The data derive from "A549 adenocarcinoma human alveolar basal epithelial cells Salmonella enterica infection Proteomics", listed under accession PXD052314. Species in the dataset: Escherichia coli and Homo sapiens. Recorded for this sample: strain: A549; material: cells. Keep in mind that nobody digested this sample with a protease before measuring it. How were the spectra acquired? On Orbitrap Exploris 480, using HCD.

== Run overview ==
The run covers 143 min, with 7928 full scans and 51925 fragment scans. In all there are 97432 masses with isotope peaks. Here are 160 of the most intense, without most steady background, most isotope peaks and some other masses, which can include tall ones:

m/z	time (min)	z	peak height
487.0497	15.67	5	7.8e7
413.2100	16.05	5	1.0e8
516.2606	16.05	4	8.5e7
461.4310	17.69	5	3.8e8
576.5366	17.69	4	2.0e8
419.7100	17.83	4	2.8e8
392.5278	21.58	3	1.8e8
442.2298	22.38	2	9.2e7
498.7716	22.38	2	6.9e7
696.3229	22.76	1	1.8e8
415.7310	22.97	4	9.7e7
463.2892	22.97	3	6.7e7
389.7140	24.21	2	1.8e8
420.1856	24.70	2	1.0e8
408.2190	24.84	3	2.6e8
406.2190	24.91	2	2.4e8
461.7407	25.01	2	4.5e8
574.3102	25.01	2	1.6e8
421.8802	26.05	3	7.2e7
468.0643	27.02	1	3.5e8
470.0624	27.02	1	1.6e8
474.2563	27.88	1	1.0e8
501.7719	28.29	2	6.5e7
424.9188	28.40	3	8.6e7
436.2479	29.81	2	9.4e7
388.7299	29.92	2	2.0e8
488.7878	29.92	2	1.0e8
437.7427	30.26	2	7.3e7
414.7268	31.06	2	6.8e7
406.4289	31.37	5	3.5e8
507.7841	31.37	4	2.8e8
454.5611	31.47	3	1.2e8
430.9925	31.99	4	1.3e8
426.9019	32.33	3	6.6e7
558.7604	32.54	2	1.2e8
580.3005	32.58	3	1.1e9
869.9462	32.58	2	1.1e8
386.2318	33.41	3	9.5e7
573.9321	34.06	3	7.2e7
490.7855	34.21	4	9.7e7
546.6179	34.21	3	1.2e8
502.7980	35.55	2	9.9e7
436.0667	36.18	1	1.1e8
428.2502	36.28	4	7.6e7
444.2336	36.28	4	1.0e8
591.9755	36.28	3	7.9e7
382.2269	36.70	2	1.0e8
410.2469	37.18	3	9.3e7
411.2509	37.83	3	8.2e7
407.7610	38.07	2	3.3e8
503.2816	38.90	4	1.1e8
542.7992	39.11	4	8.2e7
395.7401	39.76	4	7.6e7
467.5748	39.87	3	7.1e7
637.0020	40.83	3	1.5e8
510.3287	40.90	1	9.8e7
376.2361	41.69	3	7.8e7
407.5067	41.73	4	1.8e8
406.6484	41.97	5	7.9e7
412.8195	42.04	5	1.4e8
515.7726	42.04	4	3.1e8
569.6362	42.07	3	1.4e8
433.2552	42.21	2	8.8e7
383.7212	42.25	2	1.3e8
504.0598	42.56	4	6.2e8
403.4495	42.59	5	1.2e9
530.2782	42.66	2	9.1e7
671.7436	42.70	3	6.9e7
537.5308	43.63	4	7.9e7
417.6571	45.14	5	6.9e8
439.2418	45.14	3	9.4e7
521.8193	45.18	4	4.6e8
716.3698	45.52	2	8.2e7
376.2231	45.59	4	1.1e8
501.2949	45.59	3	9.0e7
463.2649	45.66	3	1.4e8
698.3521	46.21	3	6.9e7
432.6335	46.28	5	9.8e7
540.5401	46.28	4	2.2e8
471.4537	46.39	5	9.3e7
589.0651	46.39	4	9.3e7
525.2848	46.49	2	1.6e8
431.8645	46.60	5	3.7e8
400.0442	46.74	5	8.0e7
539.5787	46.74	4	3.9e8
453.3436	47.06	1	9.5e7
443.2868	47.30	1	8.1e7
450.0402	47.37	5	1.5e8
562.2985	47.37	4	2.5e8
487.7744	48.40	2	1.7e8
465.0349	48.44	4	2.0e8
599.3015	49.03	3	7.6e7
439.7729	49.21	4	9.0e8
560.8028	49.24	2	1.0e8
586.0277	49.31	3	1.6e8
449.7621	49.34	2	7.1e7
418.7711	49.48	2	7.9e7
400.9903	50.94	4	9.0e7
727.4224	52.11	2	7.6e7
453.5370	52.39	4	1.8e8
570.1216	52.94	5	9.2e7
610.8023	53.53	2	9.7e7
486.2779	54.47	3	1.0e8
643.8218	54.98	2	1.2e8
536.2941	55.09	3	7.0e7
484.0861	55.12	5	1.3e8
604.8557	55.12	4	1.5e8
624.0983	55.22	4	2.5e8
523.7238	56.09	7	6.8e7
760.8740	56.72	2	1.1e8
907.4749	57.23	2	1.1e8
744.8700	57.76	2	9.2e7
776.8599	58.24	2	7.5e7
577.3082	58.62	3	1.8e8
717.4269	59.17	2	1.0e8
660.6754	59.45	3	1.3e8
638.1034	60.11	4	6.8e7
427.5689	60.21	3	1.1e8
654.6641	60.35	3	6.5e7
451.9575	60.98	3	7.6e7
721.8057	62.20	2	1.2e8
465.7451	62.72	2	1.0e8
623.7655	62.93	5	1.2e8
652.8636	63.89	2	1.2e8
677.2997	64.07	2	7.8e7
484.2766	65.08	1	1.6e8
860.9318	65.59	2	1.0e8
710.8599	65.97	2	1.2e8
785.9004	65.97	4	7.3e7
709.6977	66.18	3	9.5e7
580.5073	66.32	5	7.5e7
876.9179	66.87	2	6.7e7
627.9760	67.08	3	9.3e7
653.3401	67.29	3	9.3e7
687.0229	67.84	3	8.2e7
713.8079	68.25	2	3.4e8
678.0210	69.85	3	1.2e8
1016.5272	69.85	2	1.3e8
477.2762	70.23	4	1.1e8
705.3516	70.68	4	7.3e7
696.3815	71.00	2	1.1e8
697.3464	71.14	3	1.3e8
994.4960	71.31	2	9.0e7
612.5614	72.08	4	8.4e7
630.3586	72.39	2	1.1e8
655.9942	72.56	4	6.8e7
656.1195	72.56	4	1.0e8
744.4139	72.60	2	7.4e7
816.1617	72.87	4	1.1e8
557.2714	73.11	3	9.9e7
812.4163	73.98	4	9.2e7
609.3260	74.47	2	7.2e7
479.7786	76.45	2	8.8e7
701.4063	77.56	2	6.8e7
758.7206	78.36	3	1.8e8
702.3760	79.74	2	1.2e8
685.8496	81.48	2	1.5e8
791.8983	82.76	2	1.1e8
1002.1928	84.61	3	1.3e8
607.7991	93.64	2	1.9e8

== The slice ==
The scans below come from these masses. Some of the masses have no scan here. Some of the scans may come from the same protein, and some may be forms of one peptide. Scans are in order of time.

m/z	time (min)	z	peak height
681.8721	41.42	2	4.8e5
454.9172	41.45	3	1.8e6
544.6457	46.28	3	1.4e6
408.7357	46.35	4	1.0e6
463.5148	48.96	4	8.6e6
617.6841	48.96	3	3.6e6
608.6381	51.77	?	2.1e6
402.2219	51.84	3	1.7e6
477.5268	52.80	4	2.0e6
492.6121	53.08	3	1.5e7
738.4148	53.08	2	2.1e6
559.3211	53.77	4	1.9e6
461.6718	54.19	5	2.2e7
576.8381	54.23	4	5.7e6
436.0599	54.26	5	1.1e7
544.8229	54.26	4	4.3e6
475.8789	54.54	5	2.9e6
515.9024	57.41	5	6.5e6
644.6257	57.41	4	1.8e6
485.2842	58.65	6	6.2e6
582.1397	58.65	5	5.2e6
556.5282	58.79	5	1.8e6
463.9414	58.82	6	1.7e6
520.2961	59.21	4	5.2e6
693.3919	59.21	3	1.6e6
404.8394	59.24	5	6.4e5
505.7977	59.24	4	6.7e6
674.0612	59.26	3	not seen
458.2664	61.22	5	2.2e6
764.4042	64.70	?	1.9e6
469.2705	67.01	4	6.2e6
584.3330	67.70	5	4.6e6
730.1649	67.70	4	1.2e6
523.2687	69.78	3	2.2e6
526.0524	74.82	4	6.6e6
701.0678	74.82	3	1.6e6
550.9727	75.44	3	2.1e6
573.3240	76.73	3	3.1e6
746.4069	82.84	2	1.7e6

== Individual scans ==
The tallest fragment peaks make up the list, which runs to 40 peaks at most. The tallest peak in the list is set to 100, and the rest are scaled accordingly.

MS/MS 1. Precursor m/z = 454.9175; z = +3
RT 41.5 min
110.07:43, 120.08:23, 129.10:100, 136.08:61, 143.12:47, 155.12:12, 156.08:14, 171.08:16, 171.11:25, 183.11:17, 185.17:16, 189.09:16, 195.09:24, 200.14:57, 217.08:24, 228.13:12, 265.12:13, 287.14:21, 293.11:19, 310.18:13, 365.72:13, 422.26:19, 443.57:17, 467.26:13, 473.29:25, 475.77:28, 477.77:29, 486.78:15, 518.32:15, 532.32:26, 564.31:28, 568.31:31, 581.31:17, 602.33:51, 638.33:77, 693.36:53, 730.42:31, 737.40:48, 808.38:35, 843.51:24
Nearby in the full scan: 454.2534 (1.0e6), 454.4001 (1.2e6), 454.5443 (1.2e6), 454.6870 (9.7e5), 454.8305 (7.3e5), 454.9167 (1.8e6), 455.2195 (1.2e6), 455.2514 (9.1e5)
Ranked matches:
1. NLYELKEGRQI [near certain]
Protein: Proteasome subunit beta type-3 (PSMB3, P49720)
Identified fragments:
immonium Y: 136.08
a2: 200.14
b2: 228.13
y6++: 365.72
y7++: 422.26
y4: 473.29
y8-H2O++: 477.77
y8++: 486.78
y9++: 568.31
y5: 602.33
y6: 730.42
y7: 843.51

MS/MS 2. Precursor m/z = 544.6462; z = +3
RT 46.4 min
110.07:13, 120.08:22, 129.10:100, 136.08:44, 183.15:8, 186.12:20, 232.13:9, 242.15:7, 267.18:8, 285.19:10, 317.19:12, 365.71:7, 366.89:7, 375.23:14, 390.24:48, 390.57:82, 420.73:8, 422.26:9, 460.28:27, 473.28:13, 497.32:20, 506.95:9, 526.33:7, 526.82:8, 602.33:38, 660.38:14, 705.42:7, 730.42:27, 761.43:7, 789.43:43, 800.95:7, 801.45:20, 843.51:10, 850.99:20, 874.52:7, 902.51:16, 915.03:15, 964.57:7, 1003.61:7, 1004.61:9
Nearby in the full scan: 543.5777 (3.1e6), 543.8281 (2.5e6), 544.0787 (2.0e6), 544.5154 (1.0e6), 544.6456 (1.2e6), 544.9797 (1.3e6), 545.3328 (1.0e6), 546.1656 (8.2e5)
Relative to scan 1, this peptide measures about 269.19 Da heavier. Recurring here: scan 1's y4, y5, y6, y6++, y7 and y7++. Shifted by that mass: scan 1's b2 to 497.32 (b4 here).
Ranked matches:
1. RLNLYELKEGRQI [near certain]
Protein: Proteasome subunit beta type-3 (PSMB3, P49720)
Identified fragments:
immonium Y: 136.08
y2-H2O: 242.15
y6++: 365.71
y7++: 422.26
y4: 473.28
b4: 497.32
y5: 602.33
b5: 660.38
y6: 730.42
a6: 761.43
b6: 789.43
y7: 843.51
a7: 874.52
b7: 902.51

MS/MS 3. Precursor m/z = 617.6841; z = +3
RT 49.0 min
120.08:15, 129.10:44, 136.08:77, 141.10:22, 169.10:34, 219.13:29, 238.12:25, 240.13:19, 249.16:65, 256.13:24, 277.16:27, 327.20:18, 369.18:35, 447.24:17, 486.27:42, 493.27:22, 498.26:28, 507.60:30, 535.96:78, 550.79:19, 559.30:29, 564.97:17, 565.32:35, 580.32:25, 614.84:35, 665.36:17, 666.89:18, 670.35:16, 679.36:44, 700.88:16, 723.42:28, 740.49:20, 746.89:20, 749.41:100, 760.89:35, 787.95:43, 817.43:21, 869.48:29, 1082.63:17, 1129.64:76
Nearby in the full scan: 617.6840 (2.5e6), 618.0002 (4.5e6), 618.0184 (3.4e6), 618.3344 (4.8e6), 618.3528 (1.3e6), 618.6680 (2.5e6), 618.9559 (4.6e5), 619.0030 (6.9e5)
Ranked matches:
1. LYELKEGRQIKPYTL [very likely]
Protein: Proteasome subunit beta type-3 (PSMB3, P49720)
Identified fragments:
immonium Y: 136.08
a2: 249.16
b2: 277.16
b8-H2O++: 486.27
y4: 493.27
b9-NH3++: 550.79
b9++: 559.30
y11++: 666.89
y12++: 723.42
y13++: 787.95
y14++: 869.48

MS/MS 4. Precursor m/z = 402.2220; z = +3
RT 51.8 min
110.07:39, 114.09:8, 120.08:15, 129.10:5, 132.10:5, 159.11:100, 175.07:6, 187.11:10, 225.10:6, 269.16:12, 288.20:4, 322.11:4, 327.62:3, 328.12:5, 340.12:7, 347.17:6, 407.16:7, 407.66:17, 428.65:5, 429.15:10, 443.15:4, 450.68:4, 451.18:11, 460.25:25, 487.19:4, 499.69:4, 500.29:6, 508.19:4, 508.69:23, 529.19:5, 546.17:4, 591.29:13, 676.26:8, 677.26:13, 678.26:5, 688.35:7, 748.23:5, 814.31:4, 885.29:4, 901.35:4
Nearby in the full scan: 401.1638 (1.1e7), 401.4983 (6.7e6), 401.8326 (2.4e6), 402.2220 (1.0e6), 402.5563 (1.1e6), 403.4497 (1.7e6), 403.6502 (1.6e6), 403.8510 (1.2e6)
Ranked matches:
1. QKIFPMGDRL [very likely]
Protein: Proteasome subunit beta type-3 (PSMB3, P49720)
Identified fragments:
y1-H2O: 114.09
b2-H2O++: 120.08
y1: 132.10
y2: 288.20
y4: 460.25
b4-NH3: 500.29
y5: 591.29
y6: 688.35

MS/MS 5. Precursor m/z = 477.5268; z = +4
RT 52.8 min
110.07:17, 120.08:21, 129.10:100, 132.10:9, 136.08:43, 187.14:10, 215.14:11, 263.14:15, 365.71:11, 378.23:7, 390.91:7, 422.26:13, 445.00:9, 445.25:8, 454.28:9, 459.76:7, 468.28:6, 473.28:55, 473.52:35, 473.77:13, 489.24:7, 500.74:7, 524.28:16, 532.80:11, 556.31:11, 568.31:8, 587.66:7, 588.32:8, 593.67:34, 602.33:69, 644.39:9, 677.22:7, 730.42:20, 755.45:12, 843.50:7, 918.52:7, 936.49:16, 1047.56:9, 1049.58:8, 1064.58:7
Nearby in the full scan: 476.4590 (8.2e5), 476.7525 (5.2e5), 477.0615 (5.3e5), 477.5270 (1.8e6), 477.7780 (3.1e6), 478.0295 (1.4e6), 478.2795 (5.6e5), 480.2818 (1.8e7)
Compared with scan 2, the neutral mass is about 275.16 Da heavier. Shared peaks include scan 2's y4, y5, y6, y6++, y7 and y7++. Moved by the same mass: that scan's b6 to 1064.58 (b8 here).
Ranked matches:
1. KFRLNLYELKEGRQI [near certain]
Protein: Proteasome subunit beta type-3 (PSMB3, P49720)
Identified fragments:
immonium F: 120.08
y1: 132.10
immonium Y: 136.08
y6++: 365.71
b6-NH3++: 378.23
y7++: 422.26
b7-NH3++: 459.76
b7++: 468.28
y4: 473.28
b8-NH3++: 524.28
b8++: 532.80
y9++: 568.31
y14+++: 593.67
y5: 602.33
b10-H2O++: 644.39
y6: 730.42
b6-NH3: 755.45
y7: 843.50
b7-NH3: 918.52
b8-NH3: 1047.56
b8: 1064.58

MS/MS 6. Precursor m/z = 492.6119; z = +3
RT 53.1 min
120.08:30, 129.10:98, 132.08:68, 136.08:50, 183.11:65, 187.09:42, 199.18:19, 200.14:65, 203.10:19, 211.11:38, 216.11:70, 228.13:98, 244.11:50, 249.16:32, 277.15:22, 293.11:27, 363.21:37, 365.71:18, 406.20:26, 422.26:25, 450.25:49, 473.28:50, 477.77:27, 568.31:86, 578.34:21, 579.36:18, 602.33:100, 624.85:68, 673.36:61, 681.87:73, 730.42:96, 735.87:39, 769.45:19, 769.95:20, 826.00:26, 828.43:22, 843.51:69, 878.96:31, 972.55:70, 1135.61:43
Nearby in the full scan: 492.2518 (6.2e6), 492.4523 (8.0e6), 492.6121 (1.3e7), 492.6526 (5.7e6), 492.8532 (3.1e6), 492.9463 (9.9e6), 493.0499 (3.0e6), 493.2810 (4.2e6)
Compared with scan 1, the neutral mass is about 113.08 Da heavier. The peaks in common include scan 1's y4, y5, y6, y6++, y7, y7++ and y9++.
Ranked matches:
1. LNLYELKEGRQI [near certain]
Protein: Proteasome subunit beta type-3 (PSMB3, P49720)
Identified fragments:
immonium Y: 136.08
a2: 200.14
b2-NH3: 211.11
b2: 228.13
int(LY-CO): 249.16
int(LY): 277.15
int(YE): 293.11
y6++: 365.71
int(LYE): 406.20
y7++: 422.26
y4: 473.28
y8-H2O++: 477.77
y9++: 568.31
y5: 602.33
y10++: 624.85
y11-NH3++: 673.36
y11++: 681.87
y6: 730.42
y7: 843.51
y8: 972.55
y9: 1135.61

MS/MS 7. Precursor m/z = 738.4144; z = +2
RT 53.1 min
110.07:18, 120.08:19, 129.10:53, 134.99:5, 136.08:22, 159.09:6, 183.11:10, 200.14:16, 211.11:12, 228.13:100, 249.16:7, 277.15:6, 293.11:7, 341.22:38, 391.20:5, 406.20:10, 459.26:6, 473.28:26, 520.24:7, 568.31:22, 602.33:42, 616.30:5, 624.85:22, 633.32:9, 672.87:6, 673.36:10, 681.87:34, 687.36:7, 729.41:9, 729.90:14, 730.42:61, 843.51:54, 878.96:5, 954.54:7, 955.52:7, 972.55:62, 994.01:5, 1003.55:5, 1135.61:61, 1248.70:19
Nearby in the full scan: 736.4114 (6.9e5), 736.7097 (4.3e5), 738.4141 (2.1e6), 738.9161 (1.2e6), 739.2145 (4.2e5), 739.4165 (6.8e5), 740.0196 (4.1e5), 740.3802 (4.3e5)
The same neutral mass as scan 6, in a different charge state and at about the same time. The peaks in common include scan 6's y5, y6, y7, y8, y9, y9++, y10++ and y11++.
Ranked matches:
1. LNLYELKEGRQI [near certain]
Protein: Proteasome subunit beta type-3 (PSMB3, P49720)
Identified fragments:
immonium Y: 136.08
a2: 200.14
b2-NH3: 211.11
b2: 228.13
int(LY-CO): 249.16
int(LY): 277.15
int(YE): 293.11
b3: 341.22
int(NLY): 391.20
int(LYE): 406.20
y4: 473.28
int(NLYE): 520.24
y9++: 568.31
y5: 602.33
b5-NH3: 616.30
y10++: 624.85
b5: 633.32
b11++: 672.87
y11-NH3++: 673.36
y11++: 681.87
precursor-H2O++: 729.41
precursor-NH3++: 729.90
y6: 730.42
y7: 843.51
y8-H2O: 954.54
y8-NH3: 955.52
y8: 972.55
b8: 1003.55
y9: 1135.61
y10: 1248.70

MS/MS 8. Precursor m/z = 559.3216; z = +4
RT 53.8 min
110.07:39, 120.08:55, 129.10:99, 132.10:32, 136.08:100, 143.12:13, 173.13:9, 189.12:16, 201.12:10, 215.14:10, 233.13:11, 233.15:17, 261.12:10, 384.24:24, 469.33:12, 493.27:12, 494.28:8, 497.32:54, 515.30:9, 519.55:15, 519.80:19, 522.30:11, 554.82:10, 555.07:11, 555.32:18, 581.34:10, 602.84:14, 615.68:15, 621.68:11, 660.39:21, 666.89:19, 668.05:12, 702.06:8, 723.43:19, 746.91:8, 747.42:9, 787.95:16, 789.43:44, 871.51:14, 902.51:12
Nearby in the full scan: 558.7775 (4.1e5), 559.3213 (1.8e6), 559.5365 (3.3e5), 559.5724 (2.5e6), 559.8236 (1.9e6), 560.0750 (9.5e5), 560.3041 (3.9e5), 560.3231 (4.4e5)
Compared with scan 3, the neutral mass is about 383.23 Da heavier. Recurring here: that scan's y4, y11++, y12++ and y13++. Shifted by that mass: that scan's b2 to 660.39 (b5 here).
Ranked matches:
1. RLNLYELKEGRQIKPYTL [near certain]
Protein: Proteasome subunit beta type-3 (PSMB3, P49720)
Identified fragments:
y1: 132.10
immonium Y: 136.08
y2-H2O: 215.14
int(PY-CO): 233.13
y2: 233.15
int(PY): 261.12
b3: 384.24
a4: 469.33
y4: 493.27
b4: 497.32
precursor-H2O++++: 554.82
precursor-NH3++++: 555.07
precursor-NH3++++ M+1: 555.32
b14+++: 581.34
y10++: 602.84
b5: 660.39
y11++: 666.89
b16+++: 668.05
y12++: 723.43
y13++: 787.95
b6: 789.43
b14++: 871.51
b7: 902.51

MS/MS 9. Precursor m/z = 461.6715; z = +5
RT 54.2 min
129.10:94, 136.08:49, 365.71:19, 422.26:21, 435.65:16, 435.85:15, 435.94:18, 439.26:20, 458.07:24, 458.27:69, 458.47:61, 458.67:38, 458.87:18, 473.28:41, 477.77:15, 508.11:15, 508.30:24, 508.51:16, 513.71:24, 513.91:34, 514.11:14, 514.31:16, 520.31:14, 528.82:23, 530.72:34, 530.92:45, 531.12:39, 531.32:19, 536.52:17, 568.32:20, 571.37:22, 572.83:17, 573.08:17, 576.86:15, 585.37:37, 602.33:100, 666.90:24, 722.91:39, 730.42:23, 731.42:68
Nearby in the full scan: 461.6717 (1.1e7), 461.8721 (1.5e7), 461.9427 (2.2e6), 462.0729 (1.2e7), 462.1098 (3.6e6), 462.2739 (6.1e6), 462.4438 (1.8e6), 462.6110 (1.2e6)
Compared with scan 5, the neutral mass is about 397.24 Da heavier. Shared peaks include that scan's y4, y5, y6, y6++, y7++ and y9++. Moved by the same mass, divided by the ion's charge: scan 5's b7++ to 666.90 (b10++ here), b8++ to 731.42 (b11++ here).
Ranked matches:
1. QRLKFRLNLYELKEGRQI [very likely]
Protein: Proteasome subunit beta type-3 (PSMB3, P49720)
Identified fragments:
immonium Y: 136.08
y6++: 365.71
y7++: 422.26
precursor-H2O^5: 458.07
precursor-NH3^5: 458.27
precursor-NH3^5 M+1: 458.47
precursor-NH3^5 M+2: 458.67
precursor-NH3^5 M+3: 458.87
y4: 473.28
y8-H2O++: 477.77
b8-NH3++: 520.31
b8++: 528.82
y9++: 568.32
b9-NH3++: 576.86
b9++: 585.37
y5: 602.33
b10++: 666.90
b11-NH3++: 722.91
y6: 730.42
b11++: 731.42

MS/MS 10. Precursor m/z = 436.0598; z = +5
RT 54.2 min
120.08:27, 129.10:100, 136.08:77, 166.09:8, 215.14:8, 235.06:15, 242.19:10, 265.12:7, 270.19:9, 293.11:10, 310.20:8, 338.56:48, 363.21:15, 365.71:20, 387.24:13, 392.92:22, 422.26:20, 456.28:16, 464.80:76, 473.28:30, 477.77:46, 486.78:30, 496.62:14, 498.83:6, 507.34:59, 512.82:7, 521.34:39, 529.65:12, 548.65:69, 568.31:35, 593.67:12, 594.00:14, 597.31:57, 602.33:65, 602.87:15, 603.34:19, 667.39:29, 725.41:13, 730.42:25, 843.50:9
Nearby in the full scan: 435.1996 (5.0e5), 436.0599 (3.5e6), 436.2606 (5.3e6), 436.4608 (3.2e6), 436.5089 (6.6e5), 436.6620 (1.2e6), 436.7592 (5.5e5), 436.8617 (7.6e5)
Compared with scan 9, the neutral mass is about 128.06 Da lighter. Recurring here: scan 9's y4, y5, y6, y6++, y7++ and y9++. Shifted by that mass, divided by the ion's charge: scan 9's b8++ to 464.80 (b7++ here), b9++ to 521.34 (b8++ here), b10++ to 602.87 (b9++ here), b11++ to 667.39 (b10++ here).
Ranked matches:
1. RLKFRLNLYELKEGRQI [near certain]
Protein: Proteasome subunit beta type-3 (PSMB3, P49720)
Identified fragments:
immonium F: 120.08
immonium Y: 136.08
int(YE-CO): 265.12
b2: 270.19
int(YE): 293.11
b7+++: 310.20
y6++: 365.71
y7++: 422.26
b7-NH3++: 456.28
b7++: 464.80
y4: 473.28
y8-H2O++: 477.77
y8++: 486.78
b8-NH3++: 512.82
b8++: 521.34
y9++: 568.31
y14+++: 593.67
y14+++ M+1: 594.00
y5: 602.33
b9++: 602.87
b10++: 667.39
y6: 730.42
y7: 843.50

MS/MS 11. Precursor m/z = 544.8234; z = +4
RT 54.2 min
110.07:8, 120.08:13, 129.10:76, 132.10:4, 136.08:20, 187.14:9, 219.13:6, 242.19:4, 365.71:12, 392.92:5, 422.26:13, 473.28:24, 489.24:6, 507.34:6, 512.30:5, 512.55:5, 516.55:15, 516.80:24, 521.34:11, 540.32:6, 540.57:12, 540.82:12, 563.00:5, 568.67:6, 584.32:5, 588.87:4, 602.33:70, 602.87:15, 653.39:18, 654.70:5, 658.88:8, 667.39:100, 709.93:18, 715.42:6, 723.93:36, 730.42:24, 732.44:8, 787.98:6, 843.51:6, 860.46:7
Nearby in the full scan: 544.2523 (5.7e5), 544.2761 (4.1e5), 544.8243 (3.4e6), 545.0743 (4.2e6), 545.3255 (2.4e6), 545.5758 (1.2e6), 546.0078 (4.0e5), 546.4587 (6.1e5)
The same neutral mass as scan 10, in a different charge state and at about the same time. Shared peaks include that scan's b9++, b10++, y4, y5, y6, y6++, y7 and y7++.
Ranked matches:
1. RLKFRLNLYELKEGRQI [very likely]
Protein: Proteasome subunit beta type-3 (PSMB3, P49720)
Identified fragments:
immonium F: 120.08
y1: 132.10
immonium Y: 136.08
int(LK): 242.19
y6++: 365.71
y7++: 422.26
y4: 473.28
b8++: 521.34
precursor-H2O++++: 540.32
precursor-NH3++++: 540.57
precursor-NH3++++ M+1: 540.82
b13+++: 568.67
y5-H2O: 584.32
y5: 602.33
b9++: 602.87
b10-NH3++: 658.88
b10++: 667.39
b11-NH3++: 715.42
b11++: 723.93
y6: 730.42
b12++: 787.98
y7: 843.51

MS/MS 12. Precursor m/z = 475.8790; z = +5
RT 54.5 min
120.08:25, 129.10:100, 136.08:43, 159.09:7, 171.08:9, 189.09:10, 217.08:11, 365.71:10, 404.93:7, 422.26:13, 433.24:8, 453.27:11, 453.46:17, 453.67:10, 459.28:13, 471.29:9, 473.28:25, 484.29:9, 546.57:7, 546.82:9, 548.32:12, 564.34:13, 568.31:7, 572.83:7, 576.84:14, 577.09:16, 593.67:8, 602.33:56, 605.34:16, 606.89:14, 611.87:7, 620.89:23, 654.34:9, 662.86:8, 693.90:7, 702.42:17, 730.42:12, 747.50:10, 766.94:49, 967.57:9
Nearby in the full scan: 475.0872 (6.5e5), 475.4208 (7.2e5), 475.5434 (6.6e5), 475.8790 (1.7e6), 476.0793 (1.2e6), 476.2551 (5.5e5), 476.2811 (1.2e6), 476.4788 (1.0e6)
Relative to scan 9, this peptide measures about 71.04 Da heavier. The peaks in common include scan 9's y4, y5, y6, y6++, y7++ and y9++. Moved by the same mass, divided by the ion's charge: scan 9's b8++ to 564.34 (b9++ here), b9++ to 620.89 (b10++ here), b10++ to 702.42 (b11++ here), b11++ to 766.94 (b12++ here).
Ranked matches:
1. AQRLKFRLNLYELKEGRQI [very likely]
Protein: Proteasome subunit beta type-3 (PSMB3, P49720)
Identified fragments:
immonium F: 120.08
immonium Y: 136.08
y6++: 365.71
y7++: 422.26
y4: 473.28
b9++: 564.34
y9++: 568.31
y14+++: 593.67
y5: 602.33
b10++: 620.89
b11++: 702.42
y6: 730.42
b12++: 766.94

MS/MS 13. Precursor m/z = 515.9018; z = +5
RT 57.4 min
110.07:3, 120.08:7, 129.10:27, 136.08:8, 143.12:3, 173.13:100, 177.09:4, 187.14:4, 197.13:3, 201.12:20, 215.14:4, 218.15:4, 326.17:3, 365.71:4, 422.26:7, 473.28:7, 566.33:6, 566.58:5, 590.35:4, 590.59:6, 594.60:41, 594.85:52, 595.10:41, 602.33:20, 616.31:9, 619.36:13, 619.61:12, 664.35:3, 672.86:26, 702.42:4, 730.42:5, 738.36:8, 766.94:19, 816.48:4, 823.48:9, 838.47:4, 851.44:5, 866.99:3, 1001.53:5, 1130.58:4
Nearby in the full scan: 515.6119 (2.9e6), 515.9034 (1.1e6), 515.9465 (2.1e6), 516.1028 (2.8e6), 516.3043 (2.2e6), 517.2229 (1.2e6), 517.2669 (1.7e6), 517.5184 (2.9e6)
Against scan 12, the neutral mass is about 200.11 Da heavier. Recurring here: that scan's y4, y5, y6, y6++ and y7++. Moved by the same mass, divided by the ion's charge: that scan's b12++ to 866.99 (b14++ here).
Ranked matches:
1. TVAQRLKFRLNLYELKEGRQI [very likely]
Protein: Proteasome subunit beta type-3 (PSMB3, P49720)
Identified fragments:
immonium F: 120.08
immonium Y: 136.08
a2: 173.13
b2: 201.12
y6++: 365.71
y7++: 422.26
y4: 473.28
y5: 602.33
y6: 730.42
b14++: 866.99

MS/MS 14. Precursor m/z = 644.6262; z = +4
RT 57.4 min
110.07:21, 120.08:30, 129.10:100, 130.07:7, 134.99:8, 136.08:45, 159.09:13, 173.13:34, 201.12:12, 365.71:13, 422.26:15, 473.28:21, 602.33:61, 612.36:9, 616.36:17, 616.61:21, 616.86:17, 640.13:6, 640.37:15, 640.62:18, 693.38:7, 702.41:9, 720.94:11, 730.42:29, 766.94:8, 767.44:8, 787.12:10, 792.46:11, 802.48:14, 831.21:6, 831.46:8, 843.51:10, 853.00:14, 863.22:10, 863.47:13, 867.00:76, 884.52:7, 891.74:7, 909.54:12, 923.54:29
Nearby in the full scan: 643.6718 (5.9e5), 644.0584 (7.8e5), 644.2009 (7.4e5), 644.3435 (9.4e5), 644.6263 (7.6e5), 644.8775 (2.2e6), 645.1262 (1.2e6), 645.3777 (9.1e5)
Same neutral mass as scan 13, in a different charge state and at about the same time. Recurring here: scan 13's b2, b14++, y4, y5, y6, y6++ and y7++.
Ranked matches:
1. TVAQRLKFRLNLYELKEGRQI [very likely]
Protein: Proteasome subunit beta type-3 (PSMB3, P49720)
Identified fragments:
immonium F: 120.08
immonium Y: 136.08
a2: 173.13
b2: 201.12
y6++: 365.71
y7++: 422.26
y4: 473.28
y5: 602.33
precursor-H2O++++: 640.13
precursor-NH3++++: 640.37
precursor-NH3++++ M+1: 640.62
b12++: 720.94
y6: 730.42
y19+++: 792.46
b13++: 802.48
y7: 843.51
b14++: 867.00
b15++: 923.54

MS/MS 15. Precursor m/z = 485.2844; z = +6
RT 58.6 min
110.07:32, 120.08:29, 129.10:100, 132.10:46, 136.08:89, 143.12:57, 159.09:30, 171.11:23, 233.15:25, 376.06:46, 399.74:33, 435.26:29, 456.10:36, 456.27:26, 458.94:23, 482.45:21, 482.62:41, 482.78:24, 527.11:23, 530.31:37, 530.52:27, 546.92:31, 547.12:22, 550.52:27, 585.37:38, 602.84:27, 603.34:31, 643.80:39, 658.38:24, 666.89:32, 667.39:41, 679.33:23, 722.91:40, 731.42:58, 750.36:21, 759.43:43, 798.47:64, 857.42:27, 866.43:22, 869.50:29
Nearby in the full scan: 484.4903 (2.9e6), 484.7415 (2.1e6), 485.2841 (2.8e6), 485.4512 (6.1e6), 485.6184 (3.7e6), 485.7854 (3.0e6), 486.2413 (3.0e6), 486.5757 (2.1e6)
Relative to scan 9, this peptide measures about 602.34 Da heavier. Shared peaks include scan 9's b9++, b10++ and b11++.
Ranked matches:
1. QRLKFRLNLYELKEGRQIKPYTL [very likely]
Protein: Proteasome subunit beta type-3 (PSMB3, P49720)
Identified fragments:
immonium F: 120.08
y1: 132.10
immonium Y: 136.08
y2: 233.15
precursor-NH3^6: 482.45
y12+++: 482.62
b9++: 585.37
y10++: 602.84
y5-H2O: 603.34
b10-NH3++: 658.38
b10++: 666.89
b10++ M+1: 667.39
b11-NH3++: 722.91
b11++: 731.42

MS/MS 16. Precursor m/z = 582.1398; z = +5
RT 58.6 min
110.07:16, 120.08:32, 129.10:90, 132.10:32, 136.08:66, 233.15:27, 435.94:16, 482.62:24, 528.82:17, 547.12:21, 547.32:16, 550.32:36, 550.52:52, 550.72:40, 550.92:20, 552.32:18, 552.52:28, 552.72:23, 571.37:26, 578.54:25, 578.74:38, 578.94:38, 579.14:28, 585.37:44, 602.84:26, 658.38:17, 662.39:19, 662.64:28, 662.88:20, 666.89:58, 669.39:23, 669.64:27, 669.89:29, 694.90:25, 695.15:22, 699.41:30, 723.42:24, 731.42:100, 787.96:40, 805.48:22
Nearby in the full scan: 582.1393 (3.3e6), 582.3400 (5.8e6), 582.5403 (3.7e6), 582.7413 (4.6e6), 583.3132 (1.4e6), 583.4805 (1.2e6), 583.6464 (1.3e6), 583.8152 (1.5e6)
The same neutral mass as scan 15, at another charge and at about the same time. Recurring here: scan 15's b9++, b10++, b11++, y1, y2, y10++ and y12+++.
Ranked matches:
1. QRLKFRLNLYELKEGRQIKPYTL [very likely]
Protein: Proteasome subunit beta type-3 (PSMB3, P49720)
Identified fragments:
immonium F: 120.08
y1: 132.10
immonium Y: 136.08
y2: 233.15
y12+++: 482.62
b8++: 528.82
precursor-H2O^5: 578.54
precursor-NH3^5: 578.74
precursor-NH3^5 M+1: 578.94
precursor-NH3^5 M+2: 579.14
b9++: 585.37
y10++: 602.84
b10-NH3++: 658.38
b10++: 666.89
y12++: 723.42
b11++: 731.42
b12++: 787.96
b19+++: 805.48

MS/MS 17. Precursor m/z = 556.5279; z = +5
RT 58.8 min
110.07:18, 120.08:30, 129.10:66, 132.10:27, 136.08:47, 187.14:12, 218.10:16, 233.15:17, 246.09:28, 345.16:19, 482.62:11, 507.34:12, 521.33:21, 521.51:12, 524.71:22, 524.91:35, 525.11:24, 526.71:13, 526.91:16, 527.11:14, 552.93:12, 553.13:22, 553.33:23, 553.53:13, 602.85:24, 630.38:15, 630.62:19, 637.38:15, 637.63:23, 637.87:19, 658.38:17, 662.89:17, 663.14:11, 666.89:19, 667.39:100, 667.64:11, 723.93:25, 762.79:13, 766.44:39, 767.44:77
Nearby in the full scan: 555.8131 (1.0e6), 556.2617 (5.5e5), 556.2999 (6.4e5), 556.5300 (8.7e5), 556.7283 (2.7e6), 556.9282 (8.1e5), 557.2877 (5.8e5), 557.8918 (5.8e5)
Compared with scan 16, this peptide measures about 128.06 Da lighter. The peaks in common include scan 16's y1, y2 and y12+++. Moved by the same mass, divided by the ion's charge: that scan's b11++ to 667.39 (b10++ here), b12++ to 723.93 (b11++ here), b19+++ to 762.79 (b18+++ here).
Ranked matches:
1. RLKFRLNLYELKEGRQIKPYTL [very likely]
Protein: Proteasome subunit beta type-3 (PSMB3, P49720)
Identified fragments:
immonium F: 120.08
y1: 132.10
immonium Y: 136.08
y2: 233.15
y12+++: 482.62
precursor-H2O^5: 552.93
precursor-NH3^5: 553.13
precursor-NH3^5 M+1: 553.33
precursor-NH3^5 M+2: 553.53
b10-H2O++: 658.38
y11++: 666.89
b10++: 667.39
b11++: 723.93
b18+++: 762.79

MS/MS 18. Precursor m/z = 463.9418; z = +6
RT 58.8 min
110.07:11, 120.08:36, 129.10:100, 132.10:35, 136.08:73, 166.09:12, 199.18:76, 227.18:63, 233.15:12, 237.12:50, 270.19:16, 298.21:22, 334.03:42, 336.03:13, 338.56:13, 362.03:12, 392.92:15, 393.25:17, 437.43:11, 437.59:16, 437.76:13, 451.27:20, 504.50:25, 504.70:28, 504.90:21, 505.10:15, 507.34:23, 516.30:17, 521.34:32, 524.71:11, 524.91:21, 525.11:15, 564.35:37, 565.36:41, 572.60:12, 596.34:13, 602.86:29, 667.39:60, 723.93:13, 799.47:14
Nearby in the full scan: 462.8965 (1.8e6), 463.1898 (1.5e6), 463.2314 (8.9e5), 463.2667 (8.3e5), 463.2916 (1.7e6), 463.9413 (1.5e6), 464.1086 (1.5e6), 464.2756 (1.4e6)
Same neutral mass as scan 17, at another charge and at about the same time. Recurring here: that scan's b10++, b11++, y1 and y2.
Ranked matches:
1. RLKFRLNLYELKEGRQIKPYTL [very likely]
Protein: Proteasome subunit beta type-3 (PSMB3, P49720)
Identified fragments:
immonium F: 120.08
y1: 132.10
immonium Y: 136.08
y2: 233.15
b2: 270.19
b8++: 521.34
b10++: 667.39
b11++: 723.93

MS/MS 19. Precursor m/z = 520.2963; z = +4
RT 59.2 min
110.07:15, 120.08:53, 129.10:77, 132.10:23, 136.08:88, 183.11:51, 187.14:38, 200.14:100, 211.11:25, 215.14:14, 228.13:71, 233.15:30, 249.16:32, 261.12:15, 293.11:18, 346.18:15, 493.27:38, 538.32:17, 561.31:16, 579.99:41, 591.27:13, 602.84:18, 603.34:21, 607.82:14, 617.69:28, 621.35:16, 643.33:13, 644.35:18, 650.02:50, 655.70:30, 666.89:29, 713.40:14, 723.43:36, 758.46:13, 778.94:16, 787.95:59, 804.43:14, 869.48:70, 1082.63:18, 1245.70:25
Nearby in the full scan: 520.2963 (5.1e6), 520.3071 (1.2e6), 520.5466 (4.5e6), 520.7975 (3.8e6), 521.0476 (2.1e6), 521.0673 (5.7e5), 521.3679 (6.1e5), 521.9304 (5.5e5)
Relative to scan 8, this peptide measures about 156.10 Da lighter. The peaks in common include scan 8's y1, y2, y4, y10++, y11++, y12++ and y13++. Moved by the same mass: that scan's b3 to 228.13 (b2 here).
Ranked matches:
1. LNLYELKEGRQIKPYTL [near certain]
Protein: Proteasome subunit beta type-3 (PSMB3, P49720)
Identified fragments:
y1: 132.10
immonium Y: 136.08
a2: 200.14
b2-NH3: 211.11
y2-H2O: 215.14
b2: 228.13
y2: 233.15
int(PY): 261.12
int(YE): 293.11
y4: 493.27
y9++: 538.32
y14+++: 579.99
y10++: 602.84
y10++ M+1: 603.34
y15+++: 617.69
y5: 621.35
y16+++: 655.70
y11++: 666.89
y12++: 723.43
y13-H2O++: 778.94
y13++: 787.95
y14++: 869.48

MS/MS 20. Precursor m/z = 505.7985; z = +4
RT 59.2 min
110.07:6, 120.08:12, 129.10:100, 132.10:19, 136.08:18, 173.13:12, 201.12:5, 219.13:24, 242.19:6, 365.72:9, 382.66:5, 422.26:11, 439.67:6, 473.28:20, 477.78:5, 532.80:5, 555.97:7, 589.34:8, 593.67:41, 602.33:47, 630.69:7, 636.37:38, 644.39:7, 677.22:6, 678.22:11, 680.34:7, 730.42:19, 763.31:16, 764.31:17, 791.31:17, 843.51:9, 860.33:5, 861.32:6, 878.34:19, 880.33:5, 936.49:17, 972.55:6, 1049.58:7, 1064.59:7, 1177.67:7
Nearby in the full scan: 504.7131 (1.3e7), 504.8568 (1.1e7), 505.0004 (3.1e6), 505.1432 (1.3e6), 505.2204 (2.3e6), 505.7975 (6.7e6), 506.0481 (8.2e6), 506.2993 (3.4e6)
Compared with scan 5, this peptide measures about 113.09 Da heavier. Shared peaks include that scan's y1, y4, y5, y6, y6++, y7, y7++ and y14+++. Shifted by that mass, divided by the ion's charge: scan 5's b8 to 1177.67 (b9 here), b8++ to 589.34 (b9++ here).
Ranked matches:
1. LKFRLNLYELKEGRQI [near certain]
Protein: Proteasome subunit beta type-3 (PSMB3, P49720)
Identified fragments:
immonium F: 120.08
y1: 132.10
immonium Y: 136.08
b2: 242.19
y6++: 365.72
y7++: 422.26
y4: 473.28
y8-H2O++: 477.78
b9++: 589.34
y14+++: 593.67
y5: 602.33
y15+++: 636.37
y6: 730.42
y7: 843.51
y8: 972.55
b9: 1177.67

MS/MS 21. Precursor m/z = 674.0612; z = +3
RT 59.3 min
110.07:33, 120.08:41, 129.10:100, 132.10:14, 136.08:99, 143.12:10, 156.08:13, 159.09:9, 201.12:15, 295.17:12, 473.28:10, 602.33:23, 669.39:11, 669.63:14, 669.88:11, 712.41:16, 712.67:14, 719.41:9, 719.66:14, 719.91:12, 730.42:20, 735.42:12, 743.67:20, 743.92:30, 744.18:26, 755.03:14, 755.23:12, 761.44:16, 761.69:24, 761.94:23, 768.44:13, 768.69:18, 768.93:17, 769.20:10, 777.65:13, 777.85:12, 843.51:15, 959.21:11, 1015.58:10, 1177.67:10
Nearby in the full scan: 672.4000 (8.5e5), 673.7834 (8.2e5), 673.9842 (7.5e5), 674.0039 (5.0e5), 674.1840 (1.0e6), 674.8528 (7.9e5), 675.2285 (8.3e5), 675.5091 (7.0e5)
The same neutral mass as scan 20, at another charge and at about the same time. The peaks in common include scan 20's b9, y1, y4, y5, y6 and y7.
Ranked matches:
1. LKFRLNLYELKEGRQI [very likely]
Protein: Proteasome subunit beta type-3 (PSMB3, P49720)
Identified fragments:
immonium F: 120.08
y1: 132.10
immonium Y: 136.08
y4: 473.28
y5: 602.33
y6-H2O: 712.41
y6: 730.42
y7: 843.51
b9: 1177.67

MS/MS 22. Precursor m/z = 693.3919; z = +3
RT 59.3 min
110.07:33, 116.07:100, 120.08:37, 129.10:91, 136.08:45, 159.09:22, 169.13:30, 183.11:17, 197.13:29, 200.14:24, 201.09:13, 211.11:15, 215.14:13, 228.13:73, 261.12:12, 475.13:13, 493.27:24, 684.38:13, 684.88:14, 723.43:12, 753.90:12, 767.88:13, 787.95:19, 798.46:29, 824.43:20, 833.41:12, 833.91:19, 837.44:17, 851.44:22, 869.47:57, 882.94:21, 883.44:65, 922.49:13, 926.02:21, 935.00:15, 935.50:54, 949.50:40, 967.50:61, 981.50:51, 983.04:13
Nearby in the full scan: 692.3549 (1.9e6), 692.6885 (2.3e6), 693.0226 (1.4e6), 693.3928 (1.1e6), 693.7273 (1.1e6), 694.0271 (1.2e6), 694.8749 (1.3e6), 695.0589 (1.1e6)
The same neutral mass as scan 19, in a different charge state and at about the same time. Shared peaks include scan 19's b2, y4, y12++, y13++ and y14++.
Ranked matches:
1. LNLYELKEGRQIKPYTL [very likely]
Protein: Proteasome subunit beta type-3 (PSMB3, P49720)
Identified fragments:
immonium Y: 136.08
a2: 200.14
b2-NH3: 211.11
y2-H2O: 215.14
b2: 228.13
y4: 493.27
y12++: 723.43
y13++: 787.95
y14++: 869.47
y15++: 926.02
y16++: 983.04

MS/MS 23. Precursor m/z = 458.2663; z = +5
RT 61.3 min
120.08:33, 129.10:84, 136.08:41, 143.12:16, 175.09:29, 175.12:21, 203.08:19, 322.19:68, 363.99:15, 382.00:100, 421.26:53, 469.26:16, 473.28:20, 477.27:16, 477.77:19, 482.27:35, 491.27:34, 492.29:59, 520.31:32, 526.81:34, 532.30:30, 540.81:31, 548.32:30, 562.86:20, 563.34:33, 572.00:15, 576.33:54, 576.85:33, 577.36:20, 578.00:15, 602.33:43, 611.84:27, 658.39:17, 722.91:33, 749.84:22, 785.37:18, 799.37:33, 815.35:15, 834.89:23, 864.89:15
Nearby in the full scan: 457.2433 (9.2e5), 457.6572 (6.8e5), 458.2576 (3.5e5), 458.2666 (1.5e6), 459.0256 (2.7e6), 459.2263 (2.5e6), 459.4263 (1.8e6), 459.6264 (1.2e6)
Relative to scan 9, the neutral mass is about 17.03 Da lighter. Recurring here: scan 9's y4 and y5. Moved by the same mass, divided by the ion's charge: that scan's b8++ to 520.31, b9++ to 576.85, b10++ to 658.39, b11++ to 722.91.
Ranked matches:
1. (-17.03)-QRLKFRLNLYELKEGRQI [very likely]
Protein: Proteasome subunit beta type-3 (PSMB3, P49720)
Identified fragments:
immonium F: 120.08
immonium Y: 136.08
y4: 473.28
y8-H2O++: 477.77
b4-NH3: 492.29
b8++: 520.31
b9++: 576.85
y5: 602.33
b10++: 658.39
b11++: 722.91

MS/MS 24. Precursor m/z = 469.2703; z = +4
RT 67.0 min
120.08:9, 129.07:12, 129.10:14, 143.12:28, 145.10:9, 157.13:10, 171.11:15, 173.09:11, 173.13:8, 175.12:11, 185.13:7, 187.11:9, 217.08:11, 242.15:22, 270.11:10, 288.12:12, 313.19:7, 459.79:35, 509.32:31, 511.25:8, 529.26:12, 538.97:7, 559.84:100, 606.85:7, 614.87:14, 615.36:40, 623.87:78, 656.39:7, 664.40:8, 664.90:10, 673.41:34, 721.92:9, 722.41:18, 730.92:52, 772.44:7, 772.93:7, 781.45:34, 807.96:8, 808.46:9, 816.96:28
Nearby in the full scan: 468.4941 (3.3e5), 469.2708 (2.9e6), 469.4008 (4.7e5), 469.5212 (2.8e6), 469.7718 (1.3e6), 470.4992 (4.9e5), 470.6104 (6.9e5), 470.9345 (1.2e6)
Ranked matches:
1. AGLATDVQTVAQRLKFR [near certain]
Protein: Proteasome subunit beta type-3 (PSMB3, P49720)
Identified fragments:
immonium F: 120.08
b2: 129.07
int(GL-CO): 143.12
int(AT-CO): 145.10
int(LA-CO): 157.13
int(GL): 171.11
int(AT): 173.09
y1: 175.12
int(LA): 185.13
int(TD): 217.08
b3: 242.15
int(ATD-H2O): 270.11
int(ATD): 288.12
b4: 313.19
y7++: 459.79
y8++: 509.32
b6-H2O: 511.25
b6: 529.26
y9++: 559.84
y10-H2O++: 614.87
y10-NH3++: 615.36
y10++: 623.87
y11-H2O++: 664.40
y11-NH3++: 664.90
y11++: 673.41
y12-H2O++: 721.92
y12-NH3++: 722.41
y12++: 730.92
y13-H2O++: 772.44
y13-NH3++: 772.93
y13++: 781.45
y14-H2O++: 807.96
y14-NH3++: 808.46
y14++: 816.96

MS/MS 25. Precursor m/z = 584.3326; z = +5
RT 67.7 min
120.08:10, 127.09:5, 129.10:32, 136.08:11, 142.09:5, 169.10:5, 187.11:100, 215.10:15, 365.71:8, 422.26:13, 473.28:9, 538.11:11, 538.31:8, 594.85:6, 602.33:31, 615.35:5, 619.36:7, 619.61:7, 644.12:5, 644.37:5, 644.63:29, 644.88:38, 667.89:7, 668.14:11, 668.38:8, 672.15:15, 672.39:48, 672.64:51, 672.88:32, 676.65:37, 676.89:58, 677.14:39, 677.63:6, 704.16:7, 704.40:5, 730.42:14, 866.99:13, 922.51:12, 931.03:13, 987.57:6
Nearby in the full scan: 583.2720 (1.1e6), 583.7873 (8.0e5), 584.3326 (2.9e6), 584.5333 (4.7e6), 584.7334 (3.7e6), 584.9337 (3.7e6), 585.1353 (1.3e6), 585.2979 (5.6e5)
Relative to scan 14, the neutral mass is about 342.15 Da heavier. The peaks in common include that scan's y4, y5, y6, y6++ and y7++.
Ranked matches:
1. DVQTVAQRLKFRLNLYELKEGRQI [toss-up]
Protein: Proteasome subunit beta type-3 (PSMB3, P49720), if the peptide is right
Identified fragments:
immonium F: 120.08
immonium Y: 136.08
a2: 187.11
b2: 215.10
y6++: 365.71
y7++: 422.26
y4: 473.28
y5: 602.33
y6: 730.42

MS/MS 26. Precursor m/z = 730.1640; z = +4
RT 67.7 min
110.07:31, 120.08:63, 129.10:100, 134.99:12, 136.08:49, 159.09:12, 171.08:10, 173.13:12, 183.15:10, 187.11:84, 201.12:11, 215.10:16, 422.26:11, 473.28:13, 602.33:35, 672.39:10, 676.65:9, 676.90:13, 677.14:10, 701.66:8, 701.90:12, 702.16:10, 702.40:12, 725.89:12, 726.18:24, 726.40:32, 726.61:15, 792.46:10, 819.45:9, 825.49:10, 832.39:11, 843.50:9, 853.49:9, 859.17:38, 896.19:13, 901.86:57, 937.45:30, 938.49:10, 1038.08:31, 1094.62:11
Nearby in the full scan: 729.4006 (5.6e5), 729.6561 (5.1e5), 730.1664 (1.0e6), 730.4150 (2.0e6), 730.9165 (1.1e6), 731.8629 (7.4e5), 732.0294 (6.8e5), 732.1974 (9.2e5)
Relative to scan 14, the neutral mass is about 342.15 Da heavier. The peaks in common include that scan's y4, y5, y7, y7++ and y19+++. Shifted by that mass, divided by the ion's charge: scan 14's b14++ to 1038.08 (b17++ here), b15++ to 1094.62 (b18++ here).
Ranked matches:
1. DVQTVAQRLKFRLNLYELKEGRQI [very likely]
Protein: Proteasome subunit beta type-3 (PSMB3, P49720)
Identified fragments:
immonium F: 120.08
immonium Y: 136.08
int(TV-CO): 173.13
a2: 187.11
int(TV): 201.12
b2: 215.10
y7++: 422.26
y4: 473.28
y5: 602.33
y19+++: 792.46
y20+++: 825.49
y7: 843.50
y21+++: 859.17
y22+++: 901.86
b17++: 1038.08
b18++: 1094.62

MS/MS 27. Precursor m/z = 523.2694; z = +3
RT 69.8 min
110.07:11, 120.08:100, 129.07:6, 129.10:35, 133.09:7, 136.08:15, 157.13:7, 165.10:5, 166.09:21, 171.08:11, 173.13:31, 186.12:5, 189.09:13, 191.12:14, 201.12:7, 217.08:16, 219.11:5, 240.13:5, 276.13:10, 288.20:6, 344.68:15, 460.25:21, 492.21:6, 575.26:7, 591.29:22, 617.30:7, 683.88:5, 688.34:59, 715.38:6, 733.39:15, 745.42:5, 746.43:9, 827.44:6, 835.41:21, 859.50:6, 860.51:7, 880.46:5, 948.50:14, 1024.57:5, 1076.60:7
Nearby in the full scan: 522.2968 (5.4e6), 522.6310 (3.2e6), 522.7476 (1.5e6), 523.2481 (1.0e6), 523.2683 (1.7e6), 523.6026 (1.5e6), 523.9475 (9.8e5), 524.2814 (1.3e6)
Relative to scan 4, the neutral mass is about 363.14 Da heavier. Recurring here: scan 4's y2, y4, y5 and y6.
Ranked matches:
1. TDFQKIFPMGDRL [near certain]
Protein: Proteasome subunit beta type-3 (PSMB3, P49720)
Identified fragments:
immonium F: 120.08
a2: 189.09
b2: 217.08
int(FQ): 276.13
y2: 288.20
y6++: 344.68
y4: 460.25
b4: 492.21
y5: 591.29
y6: 688.34
b6-H2O: 715.38
b6: 733.39
y7: 835.41
b7: 880.46
y8: 948.50
y9: 1076.60

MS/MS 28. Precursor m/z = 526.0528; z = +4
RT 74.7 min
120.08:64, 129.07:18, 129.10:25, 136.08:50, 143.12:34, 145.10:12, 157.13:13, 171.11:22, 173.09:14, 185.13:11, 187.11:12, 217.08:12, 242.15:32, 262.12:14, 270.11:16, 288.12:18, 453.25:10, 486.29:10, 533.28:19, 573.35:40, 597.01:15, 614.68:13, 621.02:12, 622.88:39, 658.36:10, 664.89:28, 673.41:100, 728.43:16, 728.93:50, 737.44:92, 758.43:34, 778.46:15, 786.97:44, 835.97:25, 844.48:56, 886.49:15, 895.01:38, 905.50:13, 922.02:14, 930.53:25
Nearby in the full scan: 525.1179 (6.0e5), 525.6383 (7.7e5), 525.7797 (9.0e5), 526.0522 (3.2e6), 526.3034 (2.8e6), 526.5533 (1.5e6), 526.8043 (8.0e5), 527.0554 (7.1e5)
Relative to scan 24, the neutral mass is about 227.13 Da heavier. Recurring here: that scan's b2 and b3. Moved by the same mass, divided by the ion's charge: that scan's y7++ to 573.35 (y9++ here), y8++ to 622.88 (y10++ here), y9++ to 673.41 (y11++ here), y10++ to 737.44 (y12++ here), y11++ to 786.97 (y13++ here).
Ranked matches:
1. AGLATDVQTVAQRLKFRLN [near certain]
Protein: Proteasome subunit beta type-3 (PSMB3, P49720)
Identified fragments:
immonium F: 120.08
b2: 129.07
int(GL-CO): 143.12
int(AT-CO): 145.10
int(LA-CO): 157.13
int(GL): 171.11
int(AT): 173.09
int(LA): 185.13
int(TD): 217.08
b3: 242.15
int(ATD-H2O): 270.11
int(ATD): 288.12
y9++: 573.35
y15+++: 597.01
y10++: 622.88
y11-NH3++: 664.89
y11++: 673.41
y12-H2O++: 728.43
y12-NH3++: 728.93
y12++: 737.44
y13-NH3++: 778.46
y13++: 786.97
y14-NH3++: 835.97
y14++: 844.48
y15-NH3++: 886.49
y15++: 895.01
y16++: 930.53

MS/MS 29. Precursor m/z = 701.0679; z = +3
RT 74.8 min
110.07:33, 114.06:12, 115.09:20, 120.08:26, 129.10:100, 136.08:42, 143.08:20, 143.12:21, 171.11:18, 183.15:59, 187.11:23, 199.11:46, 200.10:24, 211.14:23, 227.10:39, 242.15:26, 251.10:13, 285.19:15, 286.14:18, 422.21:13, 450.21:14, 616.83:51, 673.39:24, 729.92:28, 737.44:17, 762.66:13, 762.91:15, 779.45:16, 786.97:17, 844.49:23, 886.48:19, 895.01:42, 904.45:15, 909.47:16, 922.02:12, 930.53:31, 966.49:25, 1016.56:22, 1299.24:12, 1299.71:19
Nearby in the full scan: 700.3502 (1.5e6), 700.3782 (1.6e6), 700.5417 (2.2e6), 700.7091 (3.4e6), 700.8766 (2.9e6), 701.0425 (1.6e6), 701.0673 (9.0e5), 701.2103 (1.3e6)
The same neutral mass as scan 28, at another charge and at about the same time. Shared peaks include that scan's b3, y12++, y13++, y14++, y15++ and y16++.
Ranked matches:
1. AGLATDVQTVAQRLKFRLN [very likely]
Protein: Proteasome subunit beta type-3 (PSMB3, P49720)
Identified fragments:
immonium F: 120.08
b3: 242.15
y12++: 737.44
y13++: 786.97
y14++: 844.49
y15++: 895.01
y16-NH3++: 922.02
y16++: 930.53

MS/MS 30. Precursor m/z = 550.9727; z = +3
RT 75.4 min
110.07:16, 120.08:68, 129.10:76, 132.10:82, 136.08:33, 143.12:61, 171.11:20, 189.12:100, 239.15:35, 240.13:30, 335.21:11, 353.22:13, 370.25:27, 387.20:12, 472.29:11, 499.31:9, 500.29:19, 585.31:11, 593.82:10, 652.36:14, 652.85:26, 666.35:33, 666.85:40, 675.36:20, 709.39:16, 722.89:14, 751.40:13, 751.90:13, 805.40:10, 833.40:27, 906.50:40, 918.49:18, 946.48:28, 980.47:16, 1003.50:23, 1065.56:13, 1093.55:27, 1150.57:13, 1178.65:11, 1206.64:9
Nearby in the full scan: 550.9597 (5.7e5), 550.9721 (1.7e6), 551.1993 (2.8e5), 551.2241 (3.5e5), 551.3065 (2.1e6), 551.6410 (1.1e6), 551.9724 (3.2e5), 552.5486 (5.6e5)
Ranked matches:
1. QKIFPMGDRLYIGL [very likely]
Protein: Proteasome subunit beta type-3 (PSMB3, P49720)
Identified fragments:
b2-H2O++: 120.08
y1: 132.10
immonium Y: 136.08
y2-H2O: 171.11
y2: 189.12
b2-H2O: 239.15
b2-NH3: 240.13
b3-NH3: 353.22
b3: 370.25
b4-H2O: 499.31
b4-NH3: 500.29
b10-NH3++: 585.31
b11-H2O++: 666.35
b11-H2O++ M+1: 666.85
b11++: 675.36
b12-H2O++: 722.89
b13-H2O++: 751.40
b13-H2O++ M+1: 751.90
y8: 906.50

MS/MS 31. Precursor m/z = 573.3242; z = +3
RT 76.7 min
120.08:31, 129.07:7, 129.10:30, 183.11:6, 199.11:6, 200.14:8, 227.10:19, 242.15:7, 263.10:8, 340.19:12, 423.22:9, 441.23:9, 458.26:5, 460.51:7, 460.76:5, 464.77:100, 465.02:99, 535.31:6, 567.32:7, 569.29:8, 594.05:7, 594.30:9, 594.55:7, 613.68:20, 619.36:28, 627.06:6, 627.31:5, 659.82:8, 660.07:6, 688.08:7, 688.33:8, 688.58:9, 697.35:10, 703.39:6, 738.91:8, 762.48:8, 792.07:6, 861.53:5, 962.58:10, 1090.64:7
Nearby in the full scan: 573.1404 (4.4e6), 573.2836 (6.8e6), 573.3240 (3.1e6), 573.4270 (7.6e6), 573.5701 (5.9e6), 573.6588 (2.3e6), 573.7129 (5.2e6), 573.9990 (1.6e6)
Relative to scan 24, this peptide measures about 156.10 Da lighter. Shared peaks include scan 24's b2 and b3. Shifted by that mass, divided by the ion's charge: scan 24's y13++ to 703.39 (y12++ here), y14++ to 738.91 (y13++ here).
Ranked matches:
1. AGLATDVQTVAQRLKF [very likely]
Protein: Proteasome subunit beta type-3 (PSMB3, P49720)
Identified fragments:
immonium F: 120.08
b2: 129.07
b3: 242.15
precursor-H2O+++: 567.32
y12++: 703.39
y13++: 738.91
y7: 861.53
y8: 962.58
y9: 1090.64

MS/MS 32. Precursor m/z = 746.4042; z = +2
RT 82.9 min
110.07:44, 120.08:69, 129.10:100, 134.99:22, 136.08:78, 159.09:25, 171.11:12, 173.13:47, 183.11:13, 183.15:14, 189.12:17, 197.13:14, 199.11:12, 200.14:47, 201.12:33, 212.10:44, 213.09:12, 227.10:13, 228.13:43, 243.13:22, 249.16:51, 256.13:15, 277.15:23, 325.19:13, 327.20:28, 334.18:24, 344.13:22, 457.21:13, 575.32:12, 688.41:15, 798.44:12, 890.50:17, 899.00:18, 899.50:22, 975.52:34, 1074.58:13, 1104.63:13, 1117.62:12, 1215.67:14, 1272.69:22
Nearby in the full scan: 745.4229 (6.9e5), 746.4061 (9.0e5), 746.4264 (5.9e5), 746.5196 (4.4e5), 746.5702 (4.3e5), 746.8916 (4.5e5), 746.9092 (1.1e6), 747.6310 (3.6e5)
Ranked matches:
1. YIGLAGLATDVQTVA [near certain]
Protein: Proteasome subunit beta type-3 (PSMB3, P49720)
Identified fragments:
immonium Y: 136.08
y2-H2O: 171.11
y2: 189.12
a2: 249.16
b2: 277.15
b3: 334.18
b6: 575.32
b7: 688.41
b10: 975.52
b11: 1074.58
y13: 1215.67

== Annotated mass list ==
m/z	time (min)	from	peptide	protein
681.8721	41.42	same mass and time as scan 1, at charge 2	NLYELKEGRQI	PSMB3
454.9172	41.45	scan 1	NLYELKEGRQI	PSMB3
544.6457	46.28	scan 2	RLNLYELKEGRQI	PSMB3
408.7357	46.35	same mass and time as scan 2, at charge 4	RLNLYELKEGRQI	PSMB3
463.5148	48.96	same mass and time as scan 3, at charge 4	LYELKEGRQIKPYTL	PSMB3
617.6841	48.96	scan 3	LYELKEGRQIKPYTL	PSMB3
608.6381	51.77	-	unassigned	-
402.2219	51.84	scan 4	QKIFPMGDRL	PSMB3
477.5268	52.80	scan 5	KFRLNLYELKEGRQI	PSMB3
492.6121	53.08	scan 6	LNLYELKEGRQI	PSMB3
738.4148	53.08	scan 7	LNLYELKEGRQI	PSMB3
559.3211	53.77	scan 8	RLNLYELKEGRQIKPYTL	PSMB3
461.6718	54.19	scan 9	QRLKFRLNLYELKEGRQI	PSMB3
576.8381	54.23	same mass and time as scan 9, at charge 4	QRLKFRLNLYELKEGRQI	PSMB3
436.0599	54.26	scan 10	RLKFRLNLYELKEGRQI	PSMB3
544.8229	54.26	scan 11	RLKFRLNLYELKEGRQI	PSMB3
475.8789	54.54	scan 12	AQRLKFRLNLYELKEGRQI	PSMB3
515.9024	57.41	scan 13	TVAQRLKFRLNLYELKEGRQI	PSMB3
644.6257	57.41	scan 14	TVAQRLKFRLNLYELKEGRQI	PSMB3
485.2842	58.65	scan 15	QRLKFRLNLYELKEGRQIKPYTL	PSMB3
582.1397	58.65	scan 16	QRLKFRLNLYELKEGRQIKPYTL	PSMB3
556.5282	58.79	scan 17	RLKFRLNLYELKEGRQIKPYTL	PSMB3
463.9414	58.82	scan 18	RLKFRLNLYELKEGRQIKPYTL	PSMB3
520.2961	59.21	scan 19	LNLYELKEGRQIKPYTL	PSMB3
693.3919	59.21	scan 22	LNLYELKEGRQIKPYTL	PSMB3
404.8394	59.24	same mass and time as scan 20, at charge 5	LKFRLNLYELKEGRQI	PSMB3
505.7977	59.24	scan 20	LKFRLNLYELKEGRQI	PSMB3
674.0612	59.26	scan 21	LKFRLNLYELKEGRQI	PSMB3
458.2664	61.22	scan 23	(-17.03)-QRLKFRLNLYELKEGRQI	PSMB3
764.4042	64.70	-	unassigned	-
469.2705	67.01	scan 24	AGLATDVQTVAQRLKFR	PSMB3
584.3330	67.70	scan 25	DVQTVAQRLKFRLNLYELKEGRQI (uncertain)	PSMB3, if the peptide is right
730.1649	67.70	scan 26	DVQTVAQRLKFRLNLYELKEGRQI	PSMB3
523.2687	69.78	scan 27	TDFQKIFPMGDRL	PSMB3
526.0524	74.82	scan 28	AGLATDVQTVAQRLKFRLN	PSMB3
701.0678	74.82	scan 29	AGLATDVQTVAQRLKFRLN	PSMB3
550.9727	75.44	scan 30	QKIFPMGDRLYIGL	PSMB3
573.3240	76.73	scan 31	AGLATDVQTVAQRLKF	PSMB3
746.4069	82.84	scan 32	YIGLAGLATDVQTVA	PSMB3

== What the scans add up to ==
- Scans 1, 2, 3, 4, 5, 6, 7, 8, 9, 10, 11, 12, 13, 14, 15, 16, 17, 18, 19, 20, 21, 22, 23, 24, 26, 27, 28, 29, 30, 31 and 32: 22 peptides of Proteasome subunit beta type-3 (PSMB3, P49720). These scans cover residues 37-87 of its 205 residues. Scan 25 may belong here too.